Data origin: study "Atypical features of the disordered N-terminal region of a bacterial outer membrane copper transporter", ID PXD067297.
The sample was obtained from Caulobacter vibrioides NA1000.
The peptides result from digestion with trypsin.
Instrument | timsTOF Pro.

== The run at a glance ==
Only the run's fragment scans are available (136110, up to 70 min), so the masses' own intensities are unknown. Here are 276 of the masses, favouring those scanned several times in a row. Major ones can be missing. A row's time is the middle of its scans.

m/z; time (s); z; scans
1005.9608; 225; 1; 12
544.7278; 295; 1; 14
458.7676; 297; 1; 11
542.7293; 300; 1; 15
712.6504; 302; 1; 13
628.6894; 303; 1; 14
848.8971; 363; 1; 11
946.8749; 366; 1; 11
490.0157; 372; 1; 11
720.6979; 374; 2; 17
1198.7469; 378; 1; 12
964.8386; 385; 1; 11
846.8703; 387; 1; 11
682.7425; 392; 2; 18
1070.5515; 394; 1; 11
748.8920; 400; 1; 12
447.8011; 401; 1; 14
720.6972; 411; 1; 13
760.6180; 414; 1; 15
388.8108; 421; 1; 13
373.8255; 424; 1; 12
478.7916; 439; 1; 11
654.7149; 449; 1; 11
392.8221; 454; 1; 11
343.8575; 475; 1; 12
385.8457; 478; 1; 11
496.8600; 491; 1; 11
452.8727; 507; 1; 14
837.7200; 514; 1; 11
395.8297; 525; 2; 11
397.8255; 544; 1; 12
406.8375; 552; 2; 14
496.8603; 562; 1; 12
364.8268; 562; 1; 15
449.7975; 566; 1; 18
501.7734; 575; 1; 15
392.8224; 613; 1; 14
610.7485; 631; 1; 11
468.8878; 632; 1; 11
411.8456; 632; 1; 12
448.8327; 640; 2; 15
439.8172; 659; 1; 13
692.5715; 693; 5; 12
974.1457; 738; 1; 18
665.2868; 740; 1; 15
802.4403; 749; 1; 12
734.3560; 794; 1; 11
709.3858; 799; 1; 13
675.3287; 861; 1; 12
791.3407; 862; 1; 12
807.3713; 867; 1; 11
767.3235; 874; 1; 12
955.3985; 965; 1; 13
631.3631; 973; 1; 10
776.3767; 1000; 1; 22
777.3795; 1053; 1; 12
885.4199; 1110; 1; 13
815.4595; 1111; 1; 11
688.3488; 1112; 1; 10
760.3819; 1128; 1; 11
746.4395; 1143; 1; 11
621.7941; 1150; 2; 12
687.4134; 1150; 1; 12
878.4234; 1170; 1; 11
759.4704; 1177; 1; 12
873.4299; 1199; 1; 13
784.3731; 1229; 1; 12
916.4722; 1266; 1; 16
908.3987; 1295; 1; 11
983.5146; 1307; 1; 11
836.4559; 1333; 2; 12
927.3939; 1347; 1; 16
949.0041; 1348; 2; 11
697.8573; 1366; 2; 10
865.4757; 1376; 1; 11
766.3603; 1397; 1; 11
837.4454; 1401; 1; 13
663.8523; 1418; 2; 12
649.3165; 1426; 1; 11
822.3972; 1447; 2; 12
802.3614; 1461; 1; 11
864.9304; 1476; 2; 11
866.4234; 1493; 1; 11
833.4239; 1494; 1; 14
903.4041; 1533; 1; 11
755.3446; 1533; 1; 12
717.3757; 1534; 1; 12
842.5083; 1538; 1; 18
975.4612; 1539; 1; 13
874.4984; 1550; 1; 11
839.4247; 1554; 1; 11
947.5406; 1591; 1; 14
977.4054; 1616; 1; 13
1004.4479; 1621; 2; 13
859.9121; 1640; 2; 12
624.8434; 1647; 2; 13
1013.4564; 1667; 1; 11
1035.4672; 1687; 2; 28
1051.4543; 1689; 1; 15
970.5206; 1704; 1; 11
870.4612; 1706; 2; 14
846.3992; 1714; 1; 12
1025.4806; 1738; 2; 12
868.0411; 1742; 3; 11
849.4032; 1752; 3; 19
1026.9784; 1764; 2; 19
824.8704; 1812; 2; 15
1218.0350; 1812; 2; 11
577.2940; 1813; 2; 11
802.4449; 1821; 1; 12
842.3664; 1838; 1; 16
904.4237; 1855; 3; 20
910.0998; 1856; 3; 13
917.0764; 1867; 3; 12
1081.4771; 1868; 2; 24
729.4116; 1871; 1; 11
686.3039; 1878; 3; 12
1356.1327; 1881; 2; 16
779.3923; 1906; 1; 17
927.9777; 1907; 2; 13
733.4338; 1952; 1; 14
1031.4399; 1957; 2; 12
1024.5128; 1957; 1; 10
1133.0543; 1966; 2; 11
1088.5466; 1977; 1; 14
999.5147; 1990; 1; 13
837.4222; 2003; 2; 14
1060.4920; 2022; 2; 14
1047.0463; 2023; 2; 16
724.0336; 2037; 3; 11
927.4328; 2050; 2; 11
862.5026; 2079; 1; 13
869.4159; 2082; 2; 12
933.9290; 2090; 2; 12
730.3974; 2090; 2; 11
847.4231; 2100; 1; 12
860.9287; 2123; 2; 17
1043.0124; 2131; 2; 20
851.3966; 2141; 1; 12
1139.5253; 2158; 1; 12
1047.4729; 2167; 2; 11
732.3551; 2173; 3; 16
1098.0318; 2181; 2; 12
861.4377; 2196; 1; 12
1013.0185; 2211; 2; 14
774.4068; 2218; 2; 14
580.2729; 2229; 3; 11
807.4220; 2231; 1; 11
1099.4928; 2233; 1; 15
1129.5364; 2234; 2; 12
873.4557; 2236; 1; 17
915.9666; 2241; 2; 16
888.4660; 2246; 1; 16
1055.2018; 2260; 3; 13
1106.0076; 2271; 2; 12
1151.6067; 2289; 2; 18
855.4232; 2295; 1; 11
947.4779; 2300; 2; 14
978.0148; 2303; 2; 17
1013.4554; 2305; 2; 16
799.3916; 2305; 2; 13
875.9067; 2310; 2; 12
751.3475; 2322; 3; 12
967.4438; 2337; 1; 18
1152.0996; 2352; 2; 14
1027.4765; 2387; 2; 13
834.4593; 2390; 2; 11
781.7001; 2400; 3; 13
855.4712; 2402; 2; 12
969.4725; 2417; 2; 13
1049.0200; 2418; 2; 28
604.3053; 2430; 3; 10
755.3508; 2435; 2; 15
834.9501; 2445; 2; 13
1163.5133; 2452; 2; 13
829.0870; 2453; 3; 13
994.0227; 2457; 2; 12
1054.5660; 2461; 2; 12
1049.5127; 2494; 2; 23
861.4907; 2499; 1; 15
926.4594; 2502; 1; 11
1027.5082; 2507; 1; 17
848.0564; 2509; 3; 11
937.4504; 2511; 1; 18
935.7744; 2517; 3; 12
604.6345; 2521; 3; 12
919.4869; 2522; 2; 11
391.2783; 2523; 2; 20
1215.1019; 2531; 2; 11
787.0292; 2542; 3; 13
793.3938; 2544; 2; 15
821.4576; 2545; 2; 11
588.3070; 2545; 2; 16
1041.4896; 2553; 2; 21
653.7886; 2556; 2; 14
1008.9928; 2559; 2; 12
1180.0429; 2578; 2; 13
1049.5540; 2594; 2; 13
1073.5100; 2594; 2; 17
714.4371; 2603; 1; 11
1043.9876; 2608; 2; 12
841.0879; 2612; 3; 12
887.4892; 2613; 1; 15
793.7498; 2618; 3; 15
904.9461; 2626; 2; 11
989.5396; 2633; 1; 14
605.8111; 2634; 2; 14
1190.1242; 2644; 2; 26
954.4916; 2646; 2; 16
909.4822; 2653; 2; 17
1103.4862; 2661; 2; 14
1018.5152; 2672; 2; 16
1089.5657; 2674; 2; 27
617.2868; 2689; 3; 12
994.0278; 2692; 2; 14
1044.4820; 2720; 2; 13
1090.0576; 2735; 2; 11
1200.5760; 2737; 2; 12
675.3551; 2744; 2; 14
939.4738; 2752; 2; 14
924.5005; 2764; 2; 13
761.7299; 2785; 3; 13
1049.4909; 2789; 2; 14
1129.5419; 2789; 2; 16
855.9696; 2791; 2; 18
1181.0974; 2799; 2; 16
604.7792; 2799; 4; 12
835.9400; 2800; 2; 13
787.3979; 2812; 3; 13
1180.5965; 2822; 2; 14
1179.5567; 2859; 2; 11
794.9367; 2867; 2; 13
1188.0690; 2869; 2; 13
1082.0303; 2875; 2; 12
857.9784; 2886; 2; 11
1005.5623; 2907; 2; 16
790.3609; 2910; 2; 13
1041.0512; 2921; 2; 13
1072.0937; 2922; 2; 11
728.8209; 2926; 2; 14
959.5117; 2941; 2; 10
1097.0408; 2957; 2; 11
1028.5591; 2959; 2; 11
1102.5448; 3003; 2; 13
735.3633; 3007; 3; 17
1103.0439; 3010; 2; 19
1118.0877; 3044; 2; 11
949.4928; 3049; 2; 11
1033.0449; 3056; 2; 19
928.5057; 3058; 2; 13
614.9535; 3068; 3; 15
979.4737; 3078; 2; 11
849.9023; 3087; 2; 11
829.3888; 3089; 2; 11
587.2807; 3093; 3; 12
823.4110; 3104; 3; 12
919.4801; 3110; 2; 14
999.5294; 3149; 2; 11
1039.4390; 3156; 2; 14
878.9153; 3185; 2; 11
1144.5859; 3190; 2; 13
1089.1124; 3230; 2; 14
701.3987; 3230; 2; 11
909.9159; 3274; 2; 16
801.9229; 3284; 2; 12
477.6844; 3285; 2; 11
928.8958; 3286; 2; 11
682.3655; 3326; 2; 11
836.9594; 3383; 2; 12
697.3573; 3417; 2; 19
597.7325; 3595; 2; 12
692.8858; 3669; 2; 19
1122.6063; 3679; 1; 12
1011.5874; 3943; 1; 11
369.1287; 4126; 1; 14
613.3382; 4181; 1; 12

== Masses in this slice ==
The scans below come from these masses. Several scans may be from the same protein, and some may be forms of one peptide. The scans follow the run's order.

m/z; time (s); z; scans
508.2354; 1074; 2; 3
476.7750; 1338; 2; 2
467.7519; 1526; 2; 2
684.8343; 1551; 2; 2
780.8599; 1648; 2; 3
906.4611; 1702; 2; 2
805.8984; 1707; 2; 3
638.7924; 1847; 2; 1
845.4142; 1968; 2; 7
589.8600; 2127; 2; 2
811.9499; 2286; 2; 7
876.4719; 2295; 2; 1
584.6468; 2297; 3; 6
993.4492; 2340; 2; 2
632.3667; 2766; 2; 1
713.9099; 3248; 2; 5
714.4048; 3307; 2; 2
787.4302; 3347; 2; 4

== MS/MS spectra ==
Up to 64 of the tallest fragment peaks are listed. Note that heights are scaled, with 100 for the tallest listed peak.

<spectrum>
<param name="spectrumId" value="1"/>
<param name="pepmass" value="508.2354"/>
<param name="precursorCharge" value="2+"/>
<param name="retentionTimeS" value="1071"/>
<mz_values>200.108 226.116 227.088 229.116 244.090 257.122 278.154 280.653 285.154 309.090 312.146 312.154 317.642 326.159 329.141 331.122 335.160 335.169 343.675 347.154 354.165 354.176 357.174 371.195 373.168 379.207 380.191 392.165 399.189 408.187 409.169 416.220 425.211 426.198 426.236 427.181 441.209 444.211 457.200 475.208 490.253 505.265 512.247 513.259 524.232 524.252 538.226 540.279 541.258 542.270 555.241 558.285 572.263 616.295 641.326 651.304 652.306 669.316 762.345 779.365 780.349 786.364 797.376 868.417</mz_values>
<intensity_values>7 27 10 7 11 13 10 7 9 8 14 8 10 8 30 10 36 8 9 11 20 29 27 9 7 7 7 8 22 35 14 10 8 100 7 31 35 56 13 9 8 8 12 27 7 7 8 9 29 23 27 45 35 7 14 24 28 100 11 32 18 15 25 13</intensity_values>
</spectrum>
Assignments: y3 347.154, y4 475.208, y5 572.263, b2 244.090, b3 357.174, b4 444.211, b5 541.258, b6 669.316, b7 797.376, b8 868.417, y3-18 329.141, y4-18 457.200, y5-17 555.241, b4-18 426.198, b4-17 427.181, b5-17 524.232, b6-18 651.304, b7-18 779.365, b7-17 780.349, a6 641.326, internal PQ 226.116, internal DI 229.116, internal QQ 257.122, internal PQQ 354.176, internal PQQA 425.211, internal SPQQ 441.209
Sequence: QDISPQQAE, probability 99%

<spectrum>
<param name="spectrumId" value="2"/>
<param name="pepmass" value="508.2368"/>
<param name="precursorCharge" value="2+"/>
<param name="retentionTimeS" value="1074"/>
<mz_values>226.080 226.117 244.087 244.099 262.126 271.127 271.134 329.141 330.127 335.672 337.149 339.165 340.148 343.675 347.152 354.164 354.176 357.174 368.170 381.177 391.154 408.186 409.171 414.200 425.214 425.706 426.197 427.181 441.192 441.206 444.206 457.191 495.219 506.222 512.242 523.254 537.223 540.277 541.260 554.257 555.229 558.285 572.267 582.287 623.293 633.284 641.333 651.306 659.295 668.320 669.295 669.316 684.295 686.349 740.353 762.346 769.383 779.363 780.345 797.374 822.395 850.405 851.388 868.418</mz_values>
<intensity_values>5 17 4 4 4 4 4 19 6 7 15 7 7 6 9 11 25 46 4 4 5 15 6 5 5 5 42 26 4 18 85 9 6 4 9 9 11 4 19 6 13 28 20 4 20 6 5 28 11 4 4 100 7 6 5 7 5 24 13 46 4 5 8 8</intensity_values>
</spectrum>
The same precursor as scan 1 and at about the same time. Shared peaks include scan 1's b3, b4, b5, b6, b7, b8, y3 and y5.
Assignments: y3 347.152, y5 572.267, y6 659.295, b2 244.087, b3 357.174, b4 444.206, b5 541.260, b6 669.316, b7 797.374, b8 868.418, y3-18 329.141, y3-17 330.127, y5-18 554.257, y5-17 555.229, b2-18 226.080, b3-18 339.165, b3-17 340.148, b4-18 426.197, b4-17 427.181, b5-18 523.254, b6-18 651.306, b7-18 779.363, b7-17 780.345, b8-18 850.405, b8-17 851.388, a7 769.383, internal PQ 226.117, internal PQQ 354.176, internal PQQA 425.214, internal SPQQ 441.206
Sequence: QDISPQQAE, probability 99%

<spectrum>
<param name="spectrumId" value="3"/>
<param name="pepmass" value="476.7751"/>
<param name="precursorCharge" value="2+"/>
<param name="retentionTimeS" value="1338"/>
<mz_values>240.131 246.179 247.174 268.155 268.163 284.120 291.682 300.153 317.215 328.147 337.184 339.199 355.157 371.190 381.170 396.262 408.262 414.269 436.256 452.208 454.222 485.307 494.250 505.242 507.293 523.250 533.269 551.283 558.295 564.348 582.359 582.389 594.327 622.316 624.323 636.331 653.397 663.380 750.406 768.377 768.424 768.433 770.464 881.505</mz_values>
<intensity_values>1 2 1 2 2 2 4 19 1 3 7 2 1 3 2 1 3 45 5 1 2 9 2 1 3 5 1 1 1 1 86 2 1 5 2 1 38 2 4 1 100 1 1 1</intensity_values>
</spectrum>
Assignments: y2 246.179, y3 317.215, y4 414.269, y5 485.307, y6 582.359, y6(2+) 291.682, y7 653.397, y8 768.424, y9 881.505, b3 300.153, b4 371.190, b7 636.331, y8-18 750.406, internal APA 240.131, internal PAV 268.163, internal DAP 284.120, internal APAP 337.184, internal APAV 339.199, internal DAPA 355.157, internal PAPAV 436.256
Sequence: AIDAPAPAVK, probability 99%

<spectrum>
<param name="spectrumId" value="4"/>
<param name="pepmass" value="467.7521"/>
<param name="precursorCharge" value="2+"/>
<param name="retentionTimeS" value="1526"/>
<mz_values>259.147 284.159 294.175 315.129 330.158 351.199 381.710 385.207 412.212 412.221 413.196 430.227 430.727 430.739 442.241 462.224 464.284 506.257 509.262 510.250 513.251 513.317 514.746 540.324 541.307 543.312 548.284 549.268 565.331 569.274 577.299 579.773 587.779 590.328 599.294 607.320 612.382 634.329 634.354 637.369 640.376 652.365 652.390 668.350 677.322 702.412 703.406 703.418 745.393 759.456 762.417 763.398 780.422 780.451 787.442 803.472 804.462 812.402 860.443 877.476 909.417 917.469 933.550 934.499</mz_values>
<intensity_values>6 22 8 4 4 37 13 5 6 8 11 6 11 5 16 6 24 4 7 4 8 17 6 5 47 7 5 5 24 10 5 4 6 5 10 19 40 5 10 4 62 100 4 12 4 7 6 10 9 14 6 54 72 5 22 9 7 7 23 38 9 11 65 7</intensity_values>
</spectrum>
Assignments: y3 351.199, y4 464.284, y5 565.331, y6 652.365, y7 780.422, y8 877.476, y6-18 634.354, y7-18 762.417, y7-17 763.398, y7-18(2+) 381.710, y8-17 860.443, y8-17(2+) 430.727, p 934.499, internal QSTL 430.227
Sequence: GPQSTLFGK, probability 99%

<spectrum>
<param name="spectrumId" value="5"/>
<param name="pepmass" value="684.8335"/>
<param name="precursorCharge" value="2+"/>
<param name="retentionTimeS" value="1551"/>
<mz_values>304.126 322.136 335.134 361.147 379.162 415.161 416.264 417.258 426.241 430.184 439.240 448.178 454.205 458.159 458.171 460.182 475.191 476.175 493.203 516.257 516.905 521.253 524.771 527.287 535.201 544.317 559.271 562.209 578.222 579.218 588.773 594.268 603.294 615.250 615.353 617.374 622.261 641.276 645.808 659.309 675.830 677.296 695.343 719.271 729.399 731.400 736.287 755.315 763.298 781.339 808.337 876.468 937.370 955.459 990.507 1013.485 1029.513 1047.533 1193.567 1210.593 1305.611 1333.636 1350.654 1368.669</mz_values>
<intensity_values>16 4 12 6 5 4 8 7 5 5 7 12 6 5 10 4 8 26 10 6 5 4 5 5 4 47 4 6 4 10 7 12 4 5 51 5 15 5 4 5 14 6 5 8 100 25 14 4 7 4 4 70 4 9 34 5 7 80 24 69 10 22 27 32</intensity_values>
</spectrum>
Assignments: y3 416.264, y4 544.317, y5 615.353, y6 729.399, y7 876.468, y8 990.507, y9 1047.533, y10 1210.593, b3 322.136, b4 379.162, b5 493.203, y4-17 527.287, y10-17 1193.567, b3-18 304.126, b4-18 361.147, b5-18 475.191, b5-17 476.175, b6-18 622.261, b8-17 808.337, p-18(2+) 675.830, p 1368.669, internal YGN 335.134
Sequence: GTYGNFNAQQLR, probability 99%

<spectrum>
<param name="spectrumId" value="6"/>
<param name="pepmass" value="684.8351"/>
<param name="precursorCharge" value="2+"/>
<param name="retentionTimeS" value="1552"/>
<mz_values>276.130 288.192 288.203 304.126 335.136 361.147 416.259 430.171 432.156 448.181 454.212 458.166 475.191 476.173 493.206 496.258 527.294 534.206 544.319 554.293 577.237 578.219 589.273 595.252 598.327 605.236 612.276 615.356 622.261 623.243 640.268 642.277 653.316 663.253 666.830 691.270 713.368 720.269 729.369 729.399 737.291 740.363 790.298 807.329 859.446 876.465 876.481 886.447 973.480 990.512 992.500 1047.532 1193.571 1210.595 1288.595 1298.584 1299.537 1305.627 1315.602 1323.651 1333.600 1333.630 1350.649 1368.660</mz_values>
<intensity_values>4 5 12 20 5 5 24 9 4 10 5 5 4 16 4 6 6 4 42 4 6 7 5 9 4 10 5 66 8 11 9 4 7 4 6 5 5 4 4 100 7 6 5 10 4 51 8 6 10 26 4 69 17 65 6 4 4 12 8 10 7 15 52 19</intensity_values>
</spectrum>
The same precursor as scan 5 and at about the same time. Shared peaks include that scan's y3, y4, y5, y6, y7, y8, y9 and y10.
Assignments: y2 288.203, y3 416.259, y4 544.319, y5 615.356, y6 729.399, y7 876.465, y8 990.512, y9 1047.532, y10 1210.595, b5 493.206, b6 640.268, y4-17 527.294, y5-17 598.327, y7-17 859.446, y8-17 973.480, y10-17 1193.571, b3-18 304.126, b4-18 361.147, b5-18 475.191, b5-17 476.173, b6-18 622.261, b6-17 623.243, b7-17 737.291, a6 612.276, p 1368.660, internal YGN 335.136
Sequence: GTYGNFNAQQLR, probability 99%

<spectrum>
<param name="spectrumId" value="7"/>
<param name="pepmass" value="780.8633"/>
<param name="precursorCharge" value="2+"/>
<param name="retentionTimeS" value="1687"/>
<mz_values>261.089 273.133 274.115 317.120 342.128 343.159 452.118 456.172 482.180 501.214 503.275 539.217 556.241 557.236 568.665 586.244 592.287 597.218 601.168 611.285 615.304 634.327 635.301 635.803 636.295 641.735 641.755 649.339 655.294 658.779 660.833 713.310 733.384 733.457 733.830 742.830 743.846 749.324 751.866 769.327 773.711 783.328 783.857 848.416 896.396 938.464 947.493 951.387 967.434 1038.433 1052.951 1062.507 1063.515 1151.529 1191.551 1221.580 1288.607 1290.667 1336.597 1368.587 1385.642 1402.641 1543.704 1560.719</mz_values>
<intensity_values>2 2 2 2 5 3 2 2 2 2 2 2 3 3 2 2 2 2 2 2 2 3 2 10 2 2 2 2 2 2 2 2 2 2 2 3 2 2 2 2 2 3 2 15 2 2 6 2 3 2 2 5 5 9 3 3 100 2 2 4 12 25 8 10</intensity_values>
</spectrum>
Assignments: y5 503.275, y6 634.327, y7 733.384, y8 848.416, y9 947.493, y10 1062.507, y11 1191.551, y12 1288.607, y13 1402.641, b7 713.310, y12-18(2+) 635.803, y12-17(2+) 636.295, y13-17 1385.642, b5-17 482.180, b6-17 597.218, p 1560.719, internal ME 261.089, internal PED 342.128, internal NPED 456.172, internal PEDVDV 655.294, y10 iso1 1063.515
Sequence: SANPEDVDVMEAGVK, probability 99%

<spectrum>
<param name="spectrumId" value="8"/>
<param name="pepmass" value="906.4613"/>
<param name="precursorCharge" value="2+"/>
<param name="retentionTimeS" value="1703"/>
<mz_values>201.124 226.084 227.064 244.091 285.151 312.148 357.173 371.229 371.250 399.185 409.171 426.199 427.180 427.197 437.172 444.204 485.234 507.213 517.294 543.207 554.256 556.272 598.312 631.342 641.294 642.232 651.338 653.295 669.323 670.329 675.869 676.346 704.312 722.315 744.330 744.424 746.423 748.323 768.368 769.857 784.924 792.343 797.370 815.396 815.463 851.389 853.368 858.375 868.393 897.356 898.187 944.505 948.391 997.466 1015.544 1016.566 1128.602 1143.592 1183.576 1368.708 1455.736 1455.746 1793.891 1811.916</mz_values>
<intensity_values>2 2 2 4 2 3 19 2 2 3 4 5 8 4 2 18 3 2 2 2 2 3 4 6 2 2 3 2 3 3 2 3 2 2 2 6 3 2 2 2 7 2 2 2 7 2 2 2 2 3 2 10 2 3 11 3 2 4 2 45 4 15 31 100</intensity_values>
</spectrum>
Against scan 2, the neutral mass is about 796.45 Da heavier. Shared peaks include that scan's b2, b3, b4, b6 and b7. Shifted by that mass: scan 2's y3 to 1143.592 (y10 here), y5 to 1368.708 (y12 here), y6 to 1455.746 (y13 here).
Assignments: y4 517.294, y5 631.342, y6 744.424, y7 815.463, y8 944.505, y9 1015.544, y10 1143.592, y12 1368.708, y13 1455.746, y14(2+) 784.924, b2 244.091, b3 357.173, b4 444.204, b6 669.323, b7 797.370, b9 997.466, y3-17 371.229, y12-17(2+) 676.346, b2-18 226.084, b2-17 227.064, b4-18 426.199, b4-17 427.180, b8-17 851.389, p 1811.916, internal IS 201.124, internal LNEQ 485.234, internal PQQAE 554.256
Sequence: QDISPQQAEALNEQLK, probability 99%

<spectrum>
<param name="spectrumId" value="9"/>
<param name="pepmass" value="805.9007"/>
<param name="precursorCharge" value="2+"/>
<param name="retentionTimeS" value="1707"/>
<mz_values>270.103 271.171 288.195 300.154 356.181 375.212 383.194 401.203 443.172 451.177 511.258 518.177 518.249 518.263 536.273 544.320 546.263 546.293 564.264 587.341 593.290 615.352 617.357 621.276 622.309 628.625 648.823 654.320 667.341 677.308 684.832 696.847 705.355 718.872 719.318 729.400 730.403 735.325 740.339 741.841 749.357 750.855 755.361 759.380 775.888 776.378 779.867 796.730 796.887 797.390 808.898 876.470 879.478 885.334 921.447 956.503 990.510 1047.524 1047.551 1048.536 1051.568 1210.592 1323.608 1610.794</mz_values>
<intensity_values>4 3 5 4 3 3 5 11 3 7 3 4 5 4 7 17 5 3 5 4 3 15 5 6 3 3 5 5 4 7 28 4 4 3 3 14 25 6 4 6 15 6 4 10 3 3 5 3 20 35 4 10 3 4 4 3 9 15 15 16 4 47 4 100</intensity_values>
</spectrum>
Against scan 6, this peptide measures about 242.13 Da heavier. Shared peaks include that scan's y4, y5, y6, y7, y8, y9 and y10. Moved by the same mass: that scan's b5 to 735.325 (b7 here).
Assignments: y4 544.320, y5 615.352, y6 729.400, y7 876.470, y8 990.510, y9 1047.524, y10 1210.592, y12(2+) 684.832, y13(2+) 749.357, b3 300.154, b4 401.203, b5 564.264, b6 621.276, b7 735.325, b12 1323.608, y13-18(2+) 740.339, b4-18 383.194, b5-18 546.263, a5 536.273, a6 593.290, p-18(2+) 796.887, p-17(2+) 797.390, p 1610.794, y9 iso1 1048.536
Sequence: IEGTYGNFNAQQLR, probability 99%

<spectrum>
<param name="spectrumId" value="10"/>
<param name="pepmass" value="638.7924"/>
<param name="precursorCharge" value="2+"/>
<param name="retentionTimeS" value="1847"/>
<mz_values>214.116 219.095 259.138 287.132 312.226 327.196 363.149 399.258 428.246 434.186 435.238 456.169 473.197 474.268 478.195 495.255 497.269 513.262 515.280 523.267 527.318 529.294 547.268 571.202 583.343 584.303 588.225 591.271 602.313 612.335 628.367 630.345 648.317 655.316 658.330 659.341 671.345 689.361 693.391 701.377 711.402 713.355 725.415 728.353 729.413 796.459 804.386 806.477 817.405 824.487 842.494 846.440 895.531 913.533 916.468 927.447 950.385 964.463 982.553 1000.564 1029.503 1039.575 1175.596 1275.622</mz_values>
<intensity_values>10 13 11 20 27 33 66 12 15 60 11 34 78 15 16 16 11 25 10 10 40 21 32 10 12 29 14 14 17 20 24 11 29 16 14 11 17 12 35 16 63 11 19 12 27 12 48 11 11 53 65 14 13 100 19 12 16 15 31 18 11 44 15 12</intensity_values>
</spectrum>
Assignments: y4 473.197, y5 588.225, y8 950.385, b2 214.116, b3 327.196, b4 474.268, b6 689.361, b7 804.386, b9 1029.503, y4-17 456.169, y5-17 571.202, b6-18 671.345
Sequence: NVIFNTDPQND, probability 99%

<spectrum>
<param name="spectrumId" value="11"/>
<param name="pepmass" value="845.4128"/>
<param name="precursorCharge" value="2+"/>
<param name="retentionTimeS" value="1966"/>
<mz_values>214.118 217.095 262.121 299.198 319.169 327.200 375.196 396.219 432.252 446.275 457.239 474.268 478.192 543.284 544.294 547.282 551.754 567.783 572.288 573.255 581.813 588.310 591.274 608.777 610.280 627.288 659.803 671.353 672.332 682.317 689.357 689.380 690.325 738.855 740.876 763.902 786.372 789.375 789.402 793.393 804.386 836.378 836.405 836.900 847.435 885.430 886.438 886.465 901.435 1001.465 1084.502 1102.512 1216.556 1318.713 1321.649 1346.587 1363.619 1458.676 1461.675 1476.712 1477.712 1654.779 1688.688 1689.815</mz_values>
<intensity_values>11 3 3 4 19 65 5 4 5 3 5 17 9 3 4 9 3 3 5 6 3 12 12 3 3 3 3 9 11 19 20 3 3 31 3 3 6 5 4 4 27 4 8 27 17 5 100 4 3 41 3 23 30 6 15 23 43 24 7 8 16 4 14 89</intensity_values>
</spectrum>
Compared with scan 10, the neutral mass is about 413.24 Da heavier. Shared peaks include scan 10's b2, b3, b4, b6 and b7. Shifted by that mass: scan 10's y4 to 886.438 (y8 here), y5 to 1001.465 (y9 here), y8 to 1363.619 (y12 here).
Assignments: y3 319.169, y4 432.252, y5 547.282, y7 789.375, y8 886.438, y9 1001.465, y10 1102.512, y10(2+) 551.754, y11 1216.556, y11(2+) 608.777, y12 1363.619, y12(2+) 682.317, y13 1476.712, y13(2+) 738.855, b2 214.118, b3 327.200, b4 474.268, b5 588.310, b6 689.357, b7 804.386, b8 901.435, b13 1458.676, y10-18 1084.502, y12-17 1346.587, b4-17 457.239, b6-18 671.353, b6-17 672.332, b7-18 786.372, a4 446.275, p-18(2+) 836.405, p-17(2+) 836.900, p 1689.815, internal FNTD 478.192
Sequence: NVIFNTDPQNDLSGR, probability 99%

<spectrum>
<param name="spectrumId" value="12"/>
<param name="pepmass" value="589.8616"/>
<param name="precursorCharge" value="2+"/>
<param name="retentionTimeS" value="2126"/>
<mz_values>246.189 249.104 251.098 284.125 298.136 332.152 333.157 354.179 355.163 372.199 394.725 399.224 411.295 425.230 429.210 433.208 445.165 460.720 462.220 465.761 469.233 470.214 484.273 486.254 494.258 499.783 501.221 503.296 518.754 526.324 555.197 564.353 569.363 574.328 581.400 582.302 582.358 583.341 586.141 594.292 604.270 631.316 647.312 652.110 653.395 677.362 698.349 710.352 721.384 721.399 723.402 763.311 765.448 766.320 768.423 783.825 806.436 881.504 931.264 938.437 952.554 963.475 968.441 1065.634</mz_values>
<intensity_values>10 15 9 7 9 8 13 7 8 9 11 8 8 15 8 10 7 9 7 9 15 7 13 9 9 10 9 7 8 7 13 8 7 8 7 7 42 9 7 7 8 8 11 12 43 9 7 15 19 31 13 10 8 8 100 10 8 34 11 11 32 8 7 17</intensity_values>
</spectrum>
Against scan 3, this peptide measures about 226.17 Da heavier. Shared peaks include that scan's y6, y7, y8 and y9. Moved by the same mass: scan 3's b3 to 526.324 (b5 here).
Assignments: y6 582.358, y7 653.395, y8 768.423, y9 881.504, y10 952.554, y11 1065.634, b4 411.295, b5 526.324, b8 765.448, internal DAP 284.125, internal DAPA 355.163
Sequence: LLAIDAPAPAVK, probability 99%

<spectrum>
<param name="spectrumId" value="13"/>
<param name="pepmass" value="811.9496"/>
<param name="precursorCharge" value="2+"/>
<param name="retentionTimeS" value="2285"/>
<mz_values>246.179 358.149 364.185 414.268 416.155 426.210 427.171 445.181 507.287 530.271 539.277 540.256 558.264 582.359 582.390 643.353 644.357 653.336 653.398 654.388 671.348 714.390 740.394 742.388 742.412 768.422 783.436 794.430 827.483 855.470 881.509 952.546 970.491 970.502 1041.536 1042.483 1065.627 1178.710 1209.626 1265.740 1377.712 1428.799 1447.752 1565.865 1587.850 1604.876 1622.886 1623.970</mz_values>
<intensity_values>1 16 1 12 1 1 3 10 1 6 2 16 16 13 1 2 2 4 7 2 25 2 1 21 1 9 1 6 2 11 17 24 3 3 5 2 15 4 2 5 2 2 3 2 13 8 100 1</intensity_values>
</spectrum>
Relative to scan 12, this peptide measures about 444.18 Da heavier. Recurring here: that scan's y6, y7, y8, y9, y10 and y11. Shifted by that mass: that scan's b4 to 855.470 (b8 here), b5 to 970.502 (b9 here), b8 to 1209.626 (b12 here).
Assignments: y2 246.179, y4 414.268, y6 582.359, y7 653.398, y8 768.422, y9 881.509, y10 952.546, y11 1065.627, y12 1178.710, y13 1265.740, y14 1428.799, y15 1565.865, y15(2+) 783.436, b3 358.149, b4 445.181, b5 558.264, b6 671.348, b7 742.388, b8 855.470, b9 970.502, b10 1041.536, b12 1209.626, b14 1377.712, b4-18 427.171, b5-18 540.256, b6-18 653.336, a5 530.271, a6 643.353, a7 714.390, p 1622.886, internal YSL 364.185
Sequence: GHYSLLAIDAPAPAVK, probability 99%

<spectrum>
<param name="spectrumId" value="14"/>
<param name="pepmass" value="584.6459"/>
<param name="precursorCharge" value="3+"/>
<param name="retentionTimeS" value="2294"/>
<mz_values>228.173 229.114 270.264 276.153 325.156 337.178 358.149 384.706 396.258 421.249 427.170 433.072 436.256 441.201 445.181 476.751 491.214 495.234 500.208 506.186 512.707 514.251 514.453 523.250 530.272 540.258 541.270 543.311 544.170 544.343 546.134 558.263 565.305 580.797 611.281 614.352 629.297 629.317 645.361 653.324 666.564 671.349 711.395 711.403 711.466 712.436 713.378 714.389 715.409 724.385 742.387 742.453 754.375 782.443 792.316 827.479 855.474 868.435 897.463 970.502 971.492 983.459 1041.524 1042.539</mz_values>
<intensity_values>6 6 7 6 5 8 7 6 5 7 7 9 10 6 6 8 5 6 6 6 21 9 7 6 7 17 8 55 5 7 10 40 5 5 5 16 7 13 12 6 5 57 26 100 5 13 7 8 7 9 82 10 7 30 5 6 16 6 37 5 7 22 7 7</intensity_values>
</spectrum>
Relative to scan 13, this peptide measures about 129.03 Da heavier. Recurring here: scan 13's b3, b4, b5, b6, b7, b8, b9 and b10. Moved by the same mass: that scan's y4 to 543.311 (y5 here), y6 to 711.403 (y7 here), y7 to 782.443 (y8 here), y8 to 897.463 (y9 here).
Assignments: y2 276.153, y5 543.311, y6 614.352, y7 711.403, y8 782.443, y9 897.463, b3 358.149, b4 445.181, b5 558.263, b6 671.349, b7 742.387, b8 855.474, b9 970.502, b10 1041.524, b4-18 427.170, b5-18 540.258, b7-18 724.385, b9-18(2+) 476.751, a5 530.272, a7 714.389, a8 827.479, internal PAVK 396.258, internal PAPAV 436.256
Sequence: GHYSLLAIDAPAPAVKE, probability 99%

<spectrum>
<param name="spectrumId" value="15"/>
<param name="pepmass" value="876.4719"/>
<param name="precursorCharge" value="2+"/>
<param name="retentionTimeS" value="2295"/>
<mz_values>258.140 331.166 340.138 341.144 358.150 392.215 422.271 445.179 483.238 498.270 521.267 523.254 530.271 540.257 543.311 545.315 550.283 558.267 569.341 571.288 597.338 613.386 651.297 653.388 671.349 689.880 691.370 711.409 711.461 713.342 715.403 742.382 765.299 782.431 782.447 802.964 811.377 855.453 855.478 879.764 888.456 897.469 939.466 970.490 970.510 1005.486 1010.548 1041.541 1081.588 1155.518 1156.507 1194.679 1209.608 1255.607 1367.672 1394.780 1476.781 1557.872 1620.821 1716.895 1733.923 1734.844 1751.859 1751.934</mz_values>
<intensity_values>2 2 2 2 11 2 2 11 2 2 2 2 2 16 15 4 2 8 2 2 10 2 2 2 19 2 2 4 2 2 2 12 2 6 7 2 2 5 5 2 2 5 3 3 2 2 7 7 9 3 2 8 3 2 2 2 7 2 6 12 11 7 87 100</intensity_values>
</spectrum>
Same neutral mass as scan 14, at another charge and at about the same time. Recurring here: scan 14's b7, b8, b9, b10, y5, y7, y8 and y9.
Assignments: y5 543.311, y7 711.409, y8 782.447, y9 897.469, y10 1010.548, y11 1081.588, y12 1194.679, y14 1394.780, y15 1557.872, b3 358.150, b4 445.179, b5 558.267, b6 671.349, b7 742.382, b8 855.478, b9 970.490, b10 1041.541, b10(2+) 521.267, b12 1209.608, b15 1476.781, b3-18 340.138, b5-18 540.257, a5 530.271, p 1751.934
Sequence: GHYSLLAIDAPAPAVKE, probability 99%

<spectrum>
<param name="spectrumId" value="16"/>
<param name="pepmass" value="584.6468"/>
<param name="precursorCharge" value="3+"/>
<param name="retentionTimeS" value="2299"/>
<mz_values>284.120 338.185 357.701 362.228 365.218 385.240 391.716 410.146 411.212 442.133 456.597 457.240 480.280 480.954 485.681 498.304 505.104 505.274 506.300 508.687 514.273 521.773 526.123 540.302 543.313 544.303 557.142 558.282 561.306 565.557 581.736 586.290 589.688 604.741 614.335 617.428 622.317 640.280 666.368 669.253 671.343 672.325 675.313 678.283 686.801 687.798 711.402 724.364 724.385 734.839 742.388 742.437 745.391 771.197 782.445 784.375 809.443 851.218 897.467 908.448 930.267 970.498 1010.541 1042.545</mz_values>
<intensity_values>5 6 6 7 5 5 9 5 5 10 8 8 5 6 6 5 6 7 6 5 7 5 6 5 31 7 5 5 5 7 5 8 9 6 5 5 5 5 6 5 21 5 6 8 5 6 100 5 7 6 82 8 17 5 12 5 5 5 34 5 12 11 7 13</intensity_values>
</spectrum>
Same precursor as scan 14 and at about the same time. Recurring here: that scan's b7, b9, y5, y7, y8 and y9.
Assignments: y5 543.313, y7 711.402, y8 782.445, y9 897.467, b7 742.388, b9 970.498
Sequence: GHYSLLAIDAPAPAVKE, probability 90%

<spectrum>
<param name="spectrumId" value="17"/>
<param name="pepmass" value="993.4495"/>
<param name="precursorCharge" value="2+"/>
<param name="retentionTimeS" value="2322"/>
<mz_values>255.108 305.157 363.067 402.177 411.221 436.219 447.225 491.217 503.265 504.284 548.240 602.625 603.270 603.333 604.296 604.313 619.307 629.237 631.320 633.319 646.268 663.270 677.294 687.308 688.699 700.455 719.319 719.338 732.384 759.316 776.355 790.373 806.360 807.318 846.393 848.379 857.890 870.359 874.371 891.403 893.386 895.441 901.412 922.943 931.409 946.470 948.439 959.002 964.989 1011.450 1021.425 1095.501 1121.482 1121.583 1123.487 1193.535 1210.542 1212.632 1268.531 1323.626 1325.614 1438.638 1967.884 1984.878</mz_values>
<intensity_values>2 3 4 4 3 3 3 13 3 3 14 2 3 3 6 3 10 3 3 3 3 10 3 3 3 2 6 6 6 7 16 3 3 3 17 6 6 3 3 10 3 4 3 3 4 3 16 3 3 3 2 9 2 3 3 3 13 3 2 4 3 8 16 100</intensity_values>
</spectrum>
Assignments: y4 491.217, y5 604.313, y6 719.338, y7 790.373, y9 948.439, y10 1095.501, y11 1210.542, y12 1323.626, y13 1438.638, b5 548.240, b6 663.270, b7 776.355, y9-17 931.409, y15-18(2+) 848.379, b3-18 255.108, b4-18 402.177, b7-17 759.316, b8-17 874.371, b9-17 1021.425, b10-18 1121.482
Sequence: NASFQDIDFTGADISNN[Deamidated]R, probability 60%; else NASFQDIDFTGADISN[Deamidated]NR, probability 35%

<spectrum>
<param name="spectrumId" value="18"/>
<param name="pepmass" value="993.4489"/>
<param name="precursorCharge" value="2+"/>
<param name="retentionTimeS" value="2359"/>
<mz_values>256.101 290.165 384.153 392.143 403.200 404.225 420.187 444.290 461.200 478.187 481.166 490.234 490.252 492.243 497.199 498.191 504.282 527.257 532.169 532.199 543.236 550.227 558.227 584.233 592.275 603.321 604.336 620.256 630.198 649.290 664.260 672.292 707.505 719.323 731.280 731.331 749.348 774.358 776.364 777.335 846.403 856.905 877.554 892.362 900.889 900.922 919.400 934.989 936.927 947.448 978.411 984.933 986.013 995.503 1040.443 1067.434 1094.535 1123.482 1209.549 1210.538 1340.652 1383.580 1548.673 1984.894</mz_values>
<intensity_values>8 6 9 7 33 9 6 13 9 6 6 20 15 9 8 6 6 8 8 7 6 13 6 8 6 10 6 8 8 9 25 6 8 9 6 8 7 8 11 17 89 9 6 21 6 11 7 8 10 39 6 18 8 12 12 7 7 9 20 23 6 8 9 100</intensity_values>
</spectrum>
Assignments: y3 403.200, y4 490.234, y5 603.321, y8 846.403, y9 947.448, y10 1094.535, y11 1209.549, y13(2+) 719.323, y16(2+) 900.889, b4 420.187, b6 664.260, b7 777.335, b8 892.362, b13 1383.580, y14-18 1548.673, b5-17 532.199, a7 749.348, p-17(2+) 984.933, internal FQ[Deamidated]D 392.143
Sequence: NASFQ[Deamidated]DIDFTGADISNNR, probability 75%; else N[Deamidated]ASFQDIDFTGADISNNR, probability 20%

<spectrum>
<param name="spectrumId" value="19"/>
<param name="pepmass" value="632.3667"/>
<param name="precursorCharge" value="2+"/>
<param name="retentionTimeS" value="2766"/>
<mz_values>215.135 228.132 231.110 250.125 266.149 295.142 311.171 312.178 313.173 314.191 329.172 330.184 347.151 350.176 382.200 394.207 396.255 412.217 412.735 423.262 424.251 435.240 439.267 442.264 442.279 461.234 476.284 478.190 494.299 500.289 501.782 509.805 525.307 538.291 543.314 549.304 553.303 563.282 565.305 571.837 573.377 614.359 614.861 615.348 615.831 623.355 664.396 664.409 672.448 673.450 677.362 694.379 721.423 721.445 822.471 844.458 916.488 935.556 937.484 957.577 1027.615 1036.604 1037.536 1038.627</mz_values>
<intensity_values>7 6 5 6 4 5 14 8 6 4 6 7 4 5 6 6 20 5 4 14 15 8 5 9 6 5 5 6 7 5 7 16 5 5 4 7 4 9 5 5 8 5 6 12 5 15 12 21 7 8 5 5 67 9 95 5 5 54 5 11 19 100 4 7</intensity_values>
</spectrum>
Assignments: y3 423.262, y4 494.299, y6 664.409, y7 721.423, y8 822.471, y9 935.556, y10 1036.604, b2 228.132, b4 442.264, b5 543.314, y4-18 476.284, y10-18(2+) 509.805, b3-18 311.171, b4-18 424.251, b5-18 525.307, p-18(2+) 623.355
Sequence: NLTLTGGLAYLK, probability 99%

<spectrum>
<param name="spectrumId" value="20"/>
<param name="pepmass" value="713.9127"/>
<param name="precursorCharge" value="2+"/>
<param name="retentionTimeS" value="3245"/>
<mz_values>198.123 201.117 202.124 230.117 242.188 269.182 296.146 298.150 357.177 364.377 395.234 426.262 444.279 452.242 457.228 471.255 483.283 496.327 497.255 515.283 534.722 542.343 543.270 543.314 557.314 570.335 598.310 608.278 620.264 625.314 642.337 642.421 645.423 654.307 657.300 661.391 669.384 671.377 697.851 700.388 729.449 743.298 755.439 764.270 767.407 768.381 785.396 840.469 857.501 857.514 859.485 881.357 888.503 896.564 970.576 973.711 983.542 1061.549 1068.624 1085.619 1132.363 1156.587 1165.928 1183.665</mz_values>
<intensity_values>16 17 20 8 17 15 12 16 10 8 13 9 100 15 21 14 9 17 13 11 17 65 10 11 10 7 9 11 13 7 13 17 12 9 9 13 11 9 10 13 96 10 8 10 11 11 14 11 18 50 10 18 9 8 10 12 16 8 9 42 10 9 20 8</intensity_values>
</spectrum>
Assignments: y4 444.279, y6 642.421, y7 729.449, y8 857.514, y9 970.576, y10 1085.619, y10(2+) 543.314, b4 457.228, b7 785.396, b9 983.542, y2-18 242.188, y8-17 840.469, b7-18 767.407, b7-17 768.381, internal DLQ 357.177
Sequence: DLIDLQSVVPSLK, probability 99%

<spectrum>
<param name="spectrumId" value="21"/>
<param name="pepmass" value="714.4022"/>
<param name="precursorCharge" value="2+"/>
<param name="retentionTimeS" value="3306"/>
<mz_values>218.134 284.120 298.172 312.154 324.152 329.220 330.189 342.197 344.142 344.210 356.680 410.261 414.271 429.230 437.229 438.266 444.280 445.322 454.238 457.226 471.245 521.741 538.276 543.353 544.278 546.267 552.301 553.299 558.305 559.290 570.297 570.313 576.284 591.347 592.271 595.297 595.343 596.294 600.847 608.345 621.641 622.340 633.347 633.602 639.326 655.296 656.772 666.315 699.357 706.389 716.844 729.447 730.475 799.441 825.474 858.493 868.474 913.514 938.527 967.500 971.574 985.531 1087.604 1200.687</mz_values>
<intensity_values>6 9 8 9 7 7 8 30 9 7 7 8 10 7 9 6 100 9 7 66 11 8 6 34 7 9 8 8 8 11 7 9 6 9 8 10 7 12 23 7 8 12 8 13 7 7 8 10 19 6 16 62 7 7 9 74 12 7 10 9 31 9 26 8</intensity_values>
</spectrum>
Relative to scan 20, this peptide measures about 0.98 Da heavier. Recurring here: scan 20's b4, y4 and y7. Shifted by that mass: scan 20's y8 to 858.493, y9 to 971.574.
Assignments: y4 444.280, y5 543.353, y7 729.447, y8 858.493, y9 971.574, b3 342.197, b4 457.226, b5 570.313, b6 699.357, y3-18 329.220, y11-18(2+) 591.347, b5-18 552.301, b9-17 967.500, a4 429.230, internal IDLQ[Deamidated] 471.245
Sequence: DLIDLQ[Deamidated]SVVPSLK, probability 99%

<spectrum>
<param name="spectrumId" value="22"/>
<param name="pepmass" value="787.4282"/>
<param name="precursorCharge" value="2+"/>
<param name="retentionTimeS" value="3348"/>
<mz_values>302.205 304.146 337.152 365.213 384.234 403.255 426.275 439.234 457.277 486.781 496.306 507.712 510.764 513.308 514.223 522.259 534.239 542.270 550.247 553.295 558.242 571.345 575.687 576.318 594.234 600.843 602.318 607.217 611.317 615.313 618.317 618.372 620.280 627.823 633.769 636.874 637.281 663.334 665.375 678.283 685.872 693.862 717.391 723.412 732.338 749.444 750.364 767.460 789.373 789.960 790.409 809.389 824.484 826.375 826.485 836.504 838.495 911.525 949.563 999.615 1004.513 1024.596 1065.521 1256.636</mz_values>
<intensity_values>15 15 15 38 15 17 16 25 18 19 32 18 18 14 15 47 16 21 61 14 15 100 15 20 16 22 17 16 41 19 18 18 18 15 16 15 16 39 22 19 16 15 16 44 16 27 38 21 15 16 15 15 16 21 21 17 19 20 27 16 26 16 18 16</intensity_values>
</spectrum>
Assignments: y3 302.205, y4 403.255, y6 571.345, y8 767.460, y9 824.484, y10 911.525, y11 1024.596, b5 550.247, b6 663.334, b7 750.364, y8-18 749.444, b8-18 789.373
Sequence: AYTDVLSGPVPATLLG, probability 90%

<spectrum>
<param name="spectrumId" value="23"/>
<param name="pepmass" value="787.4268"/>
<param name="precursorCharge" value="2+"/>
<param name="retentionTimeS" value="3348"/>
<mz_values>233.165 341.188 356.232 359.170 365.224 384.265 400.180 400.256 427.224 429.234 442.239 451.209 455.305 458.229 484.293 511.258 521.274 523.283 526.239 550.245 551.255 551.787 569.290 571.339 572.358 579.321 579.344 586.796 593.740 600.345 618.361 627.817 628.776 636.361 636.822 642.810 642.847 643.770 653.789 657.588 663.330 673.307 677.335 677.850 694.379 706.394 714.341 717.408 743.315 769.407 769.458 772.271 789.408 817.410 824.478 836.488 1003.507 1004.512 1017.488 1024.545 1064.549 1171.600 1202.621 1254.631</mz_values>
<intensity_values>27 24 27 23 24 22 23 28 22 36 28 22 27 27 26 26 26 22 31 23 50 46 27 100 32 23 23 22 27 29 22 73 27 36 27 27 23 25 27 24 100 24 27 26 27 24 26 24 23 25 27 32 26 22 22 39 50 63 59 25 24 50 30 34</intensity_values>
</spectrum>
The same precursor as scan 22 and at about the same time. Recurring here: scan 22's b5, b6, y6 and y9.
Assignments: y6 571.339, y9 824.478, b5 550.245, b6 663.330, b10 1003.507, b12 1171.600, b13-18 1254.631, b10 iso1 1004.512
Sequence: AYTDVLSGPVPATLLG, probability 75%

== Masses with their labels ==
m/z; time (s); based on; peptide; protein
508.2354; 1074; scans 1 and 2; QDISPQQAE; rpsF
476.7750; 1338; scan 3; AIDAPAPAVK; rpsF
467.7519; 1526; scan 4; GPQSTLFGK; TonB-dependent receptor (A0A0H3C705)
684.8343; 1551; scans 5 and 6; GTYGNFNAQQLR; TonB-dependent receptor (A0A0H3C705)
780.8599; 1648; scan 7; SANPEDVDVMEAGVK; TonB-dependent receptor (A0A0H3C705)
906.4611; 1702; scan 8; QDISPQQAEALNEQLK; rpsF
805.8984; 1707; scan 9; IEGTYGNFNAQQLR; TonB-dependent receptor (A0A0H3C705)
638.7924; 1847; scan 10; NVIFNTDPQND; TonB-dependent receptor (A0A0H3C705)
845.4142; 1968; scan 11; NVIFNTDPQNDLSGR; TonB-dependent receptor (A0A0H3C705)
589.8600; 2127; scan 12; LLAIDAPAPAVK; rpsF
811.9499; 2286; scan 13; GHYSLLAIDAPAPAVK; rpsF
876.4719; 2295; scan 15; GHYSLLAIDAPAPAVKE; rpsF
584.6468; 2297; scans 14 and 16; GHYSLLAIDAPAPAVKE; rpsF
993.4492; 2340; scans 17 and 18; NASFQ[Deamidated]DIDFTGADISNNR (site uncertain); TonB-dependent receptor (A0A0H3C705)
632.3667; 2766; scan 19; NLTLTGGLAYLK; TonB-dependent receptor (A0A0H3C705)
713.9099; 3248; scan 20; DLIDLQSVVPSLK; TonB-dependent receptor (A0A0H3C705)
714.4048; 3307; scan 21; DLIDLQ[Deamidated]SVVPSLK; TonB-dependent receptor (A0A0H3C705)
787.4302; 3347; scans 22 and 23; AYTDVLSGPVPATLLG; TonB-dependent receptor (A0A0H3C705)

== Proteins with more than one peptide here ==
- Scans 1, 2, 3, 8, 12, 13, 14, 15 and 16: 6 peptides of Small ribosomal subunit protein bS6 (rpsF, B8GVN6). These scans cover residues 12-27 and 58-74 of its 126 residues.
- Scans 4, 5, 6, 7, 9, 10, 11, 17, 18, 19, 20, 21 and 22: 10 peptides of TonB-dependent receptor (CCNA_01042, A0A0H3C705). These scans cover residues 68-80, 140-148, 170-183, 286-300, 326-343, 392-407, 474-485 and 601-615 of its 831 residues. Scan 23 may belong here too.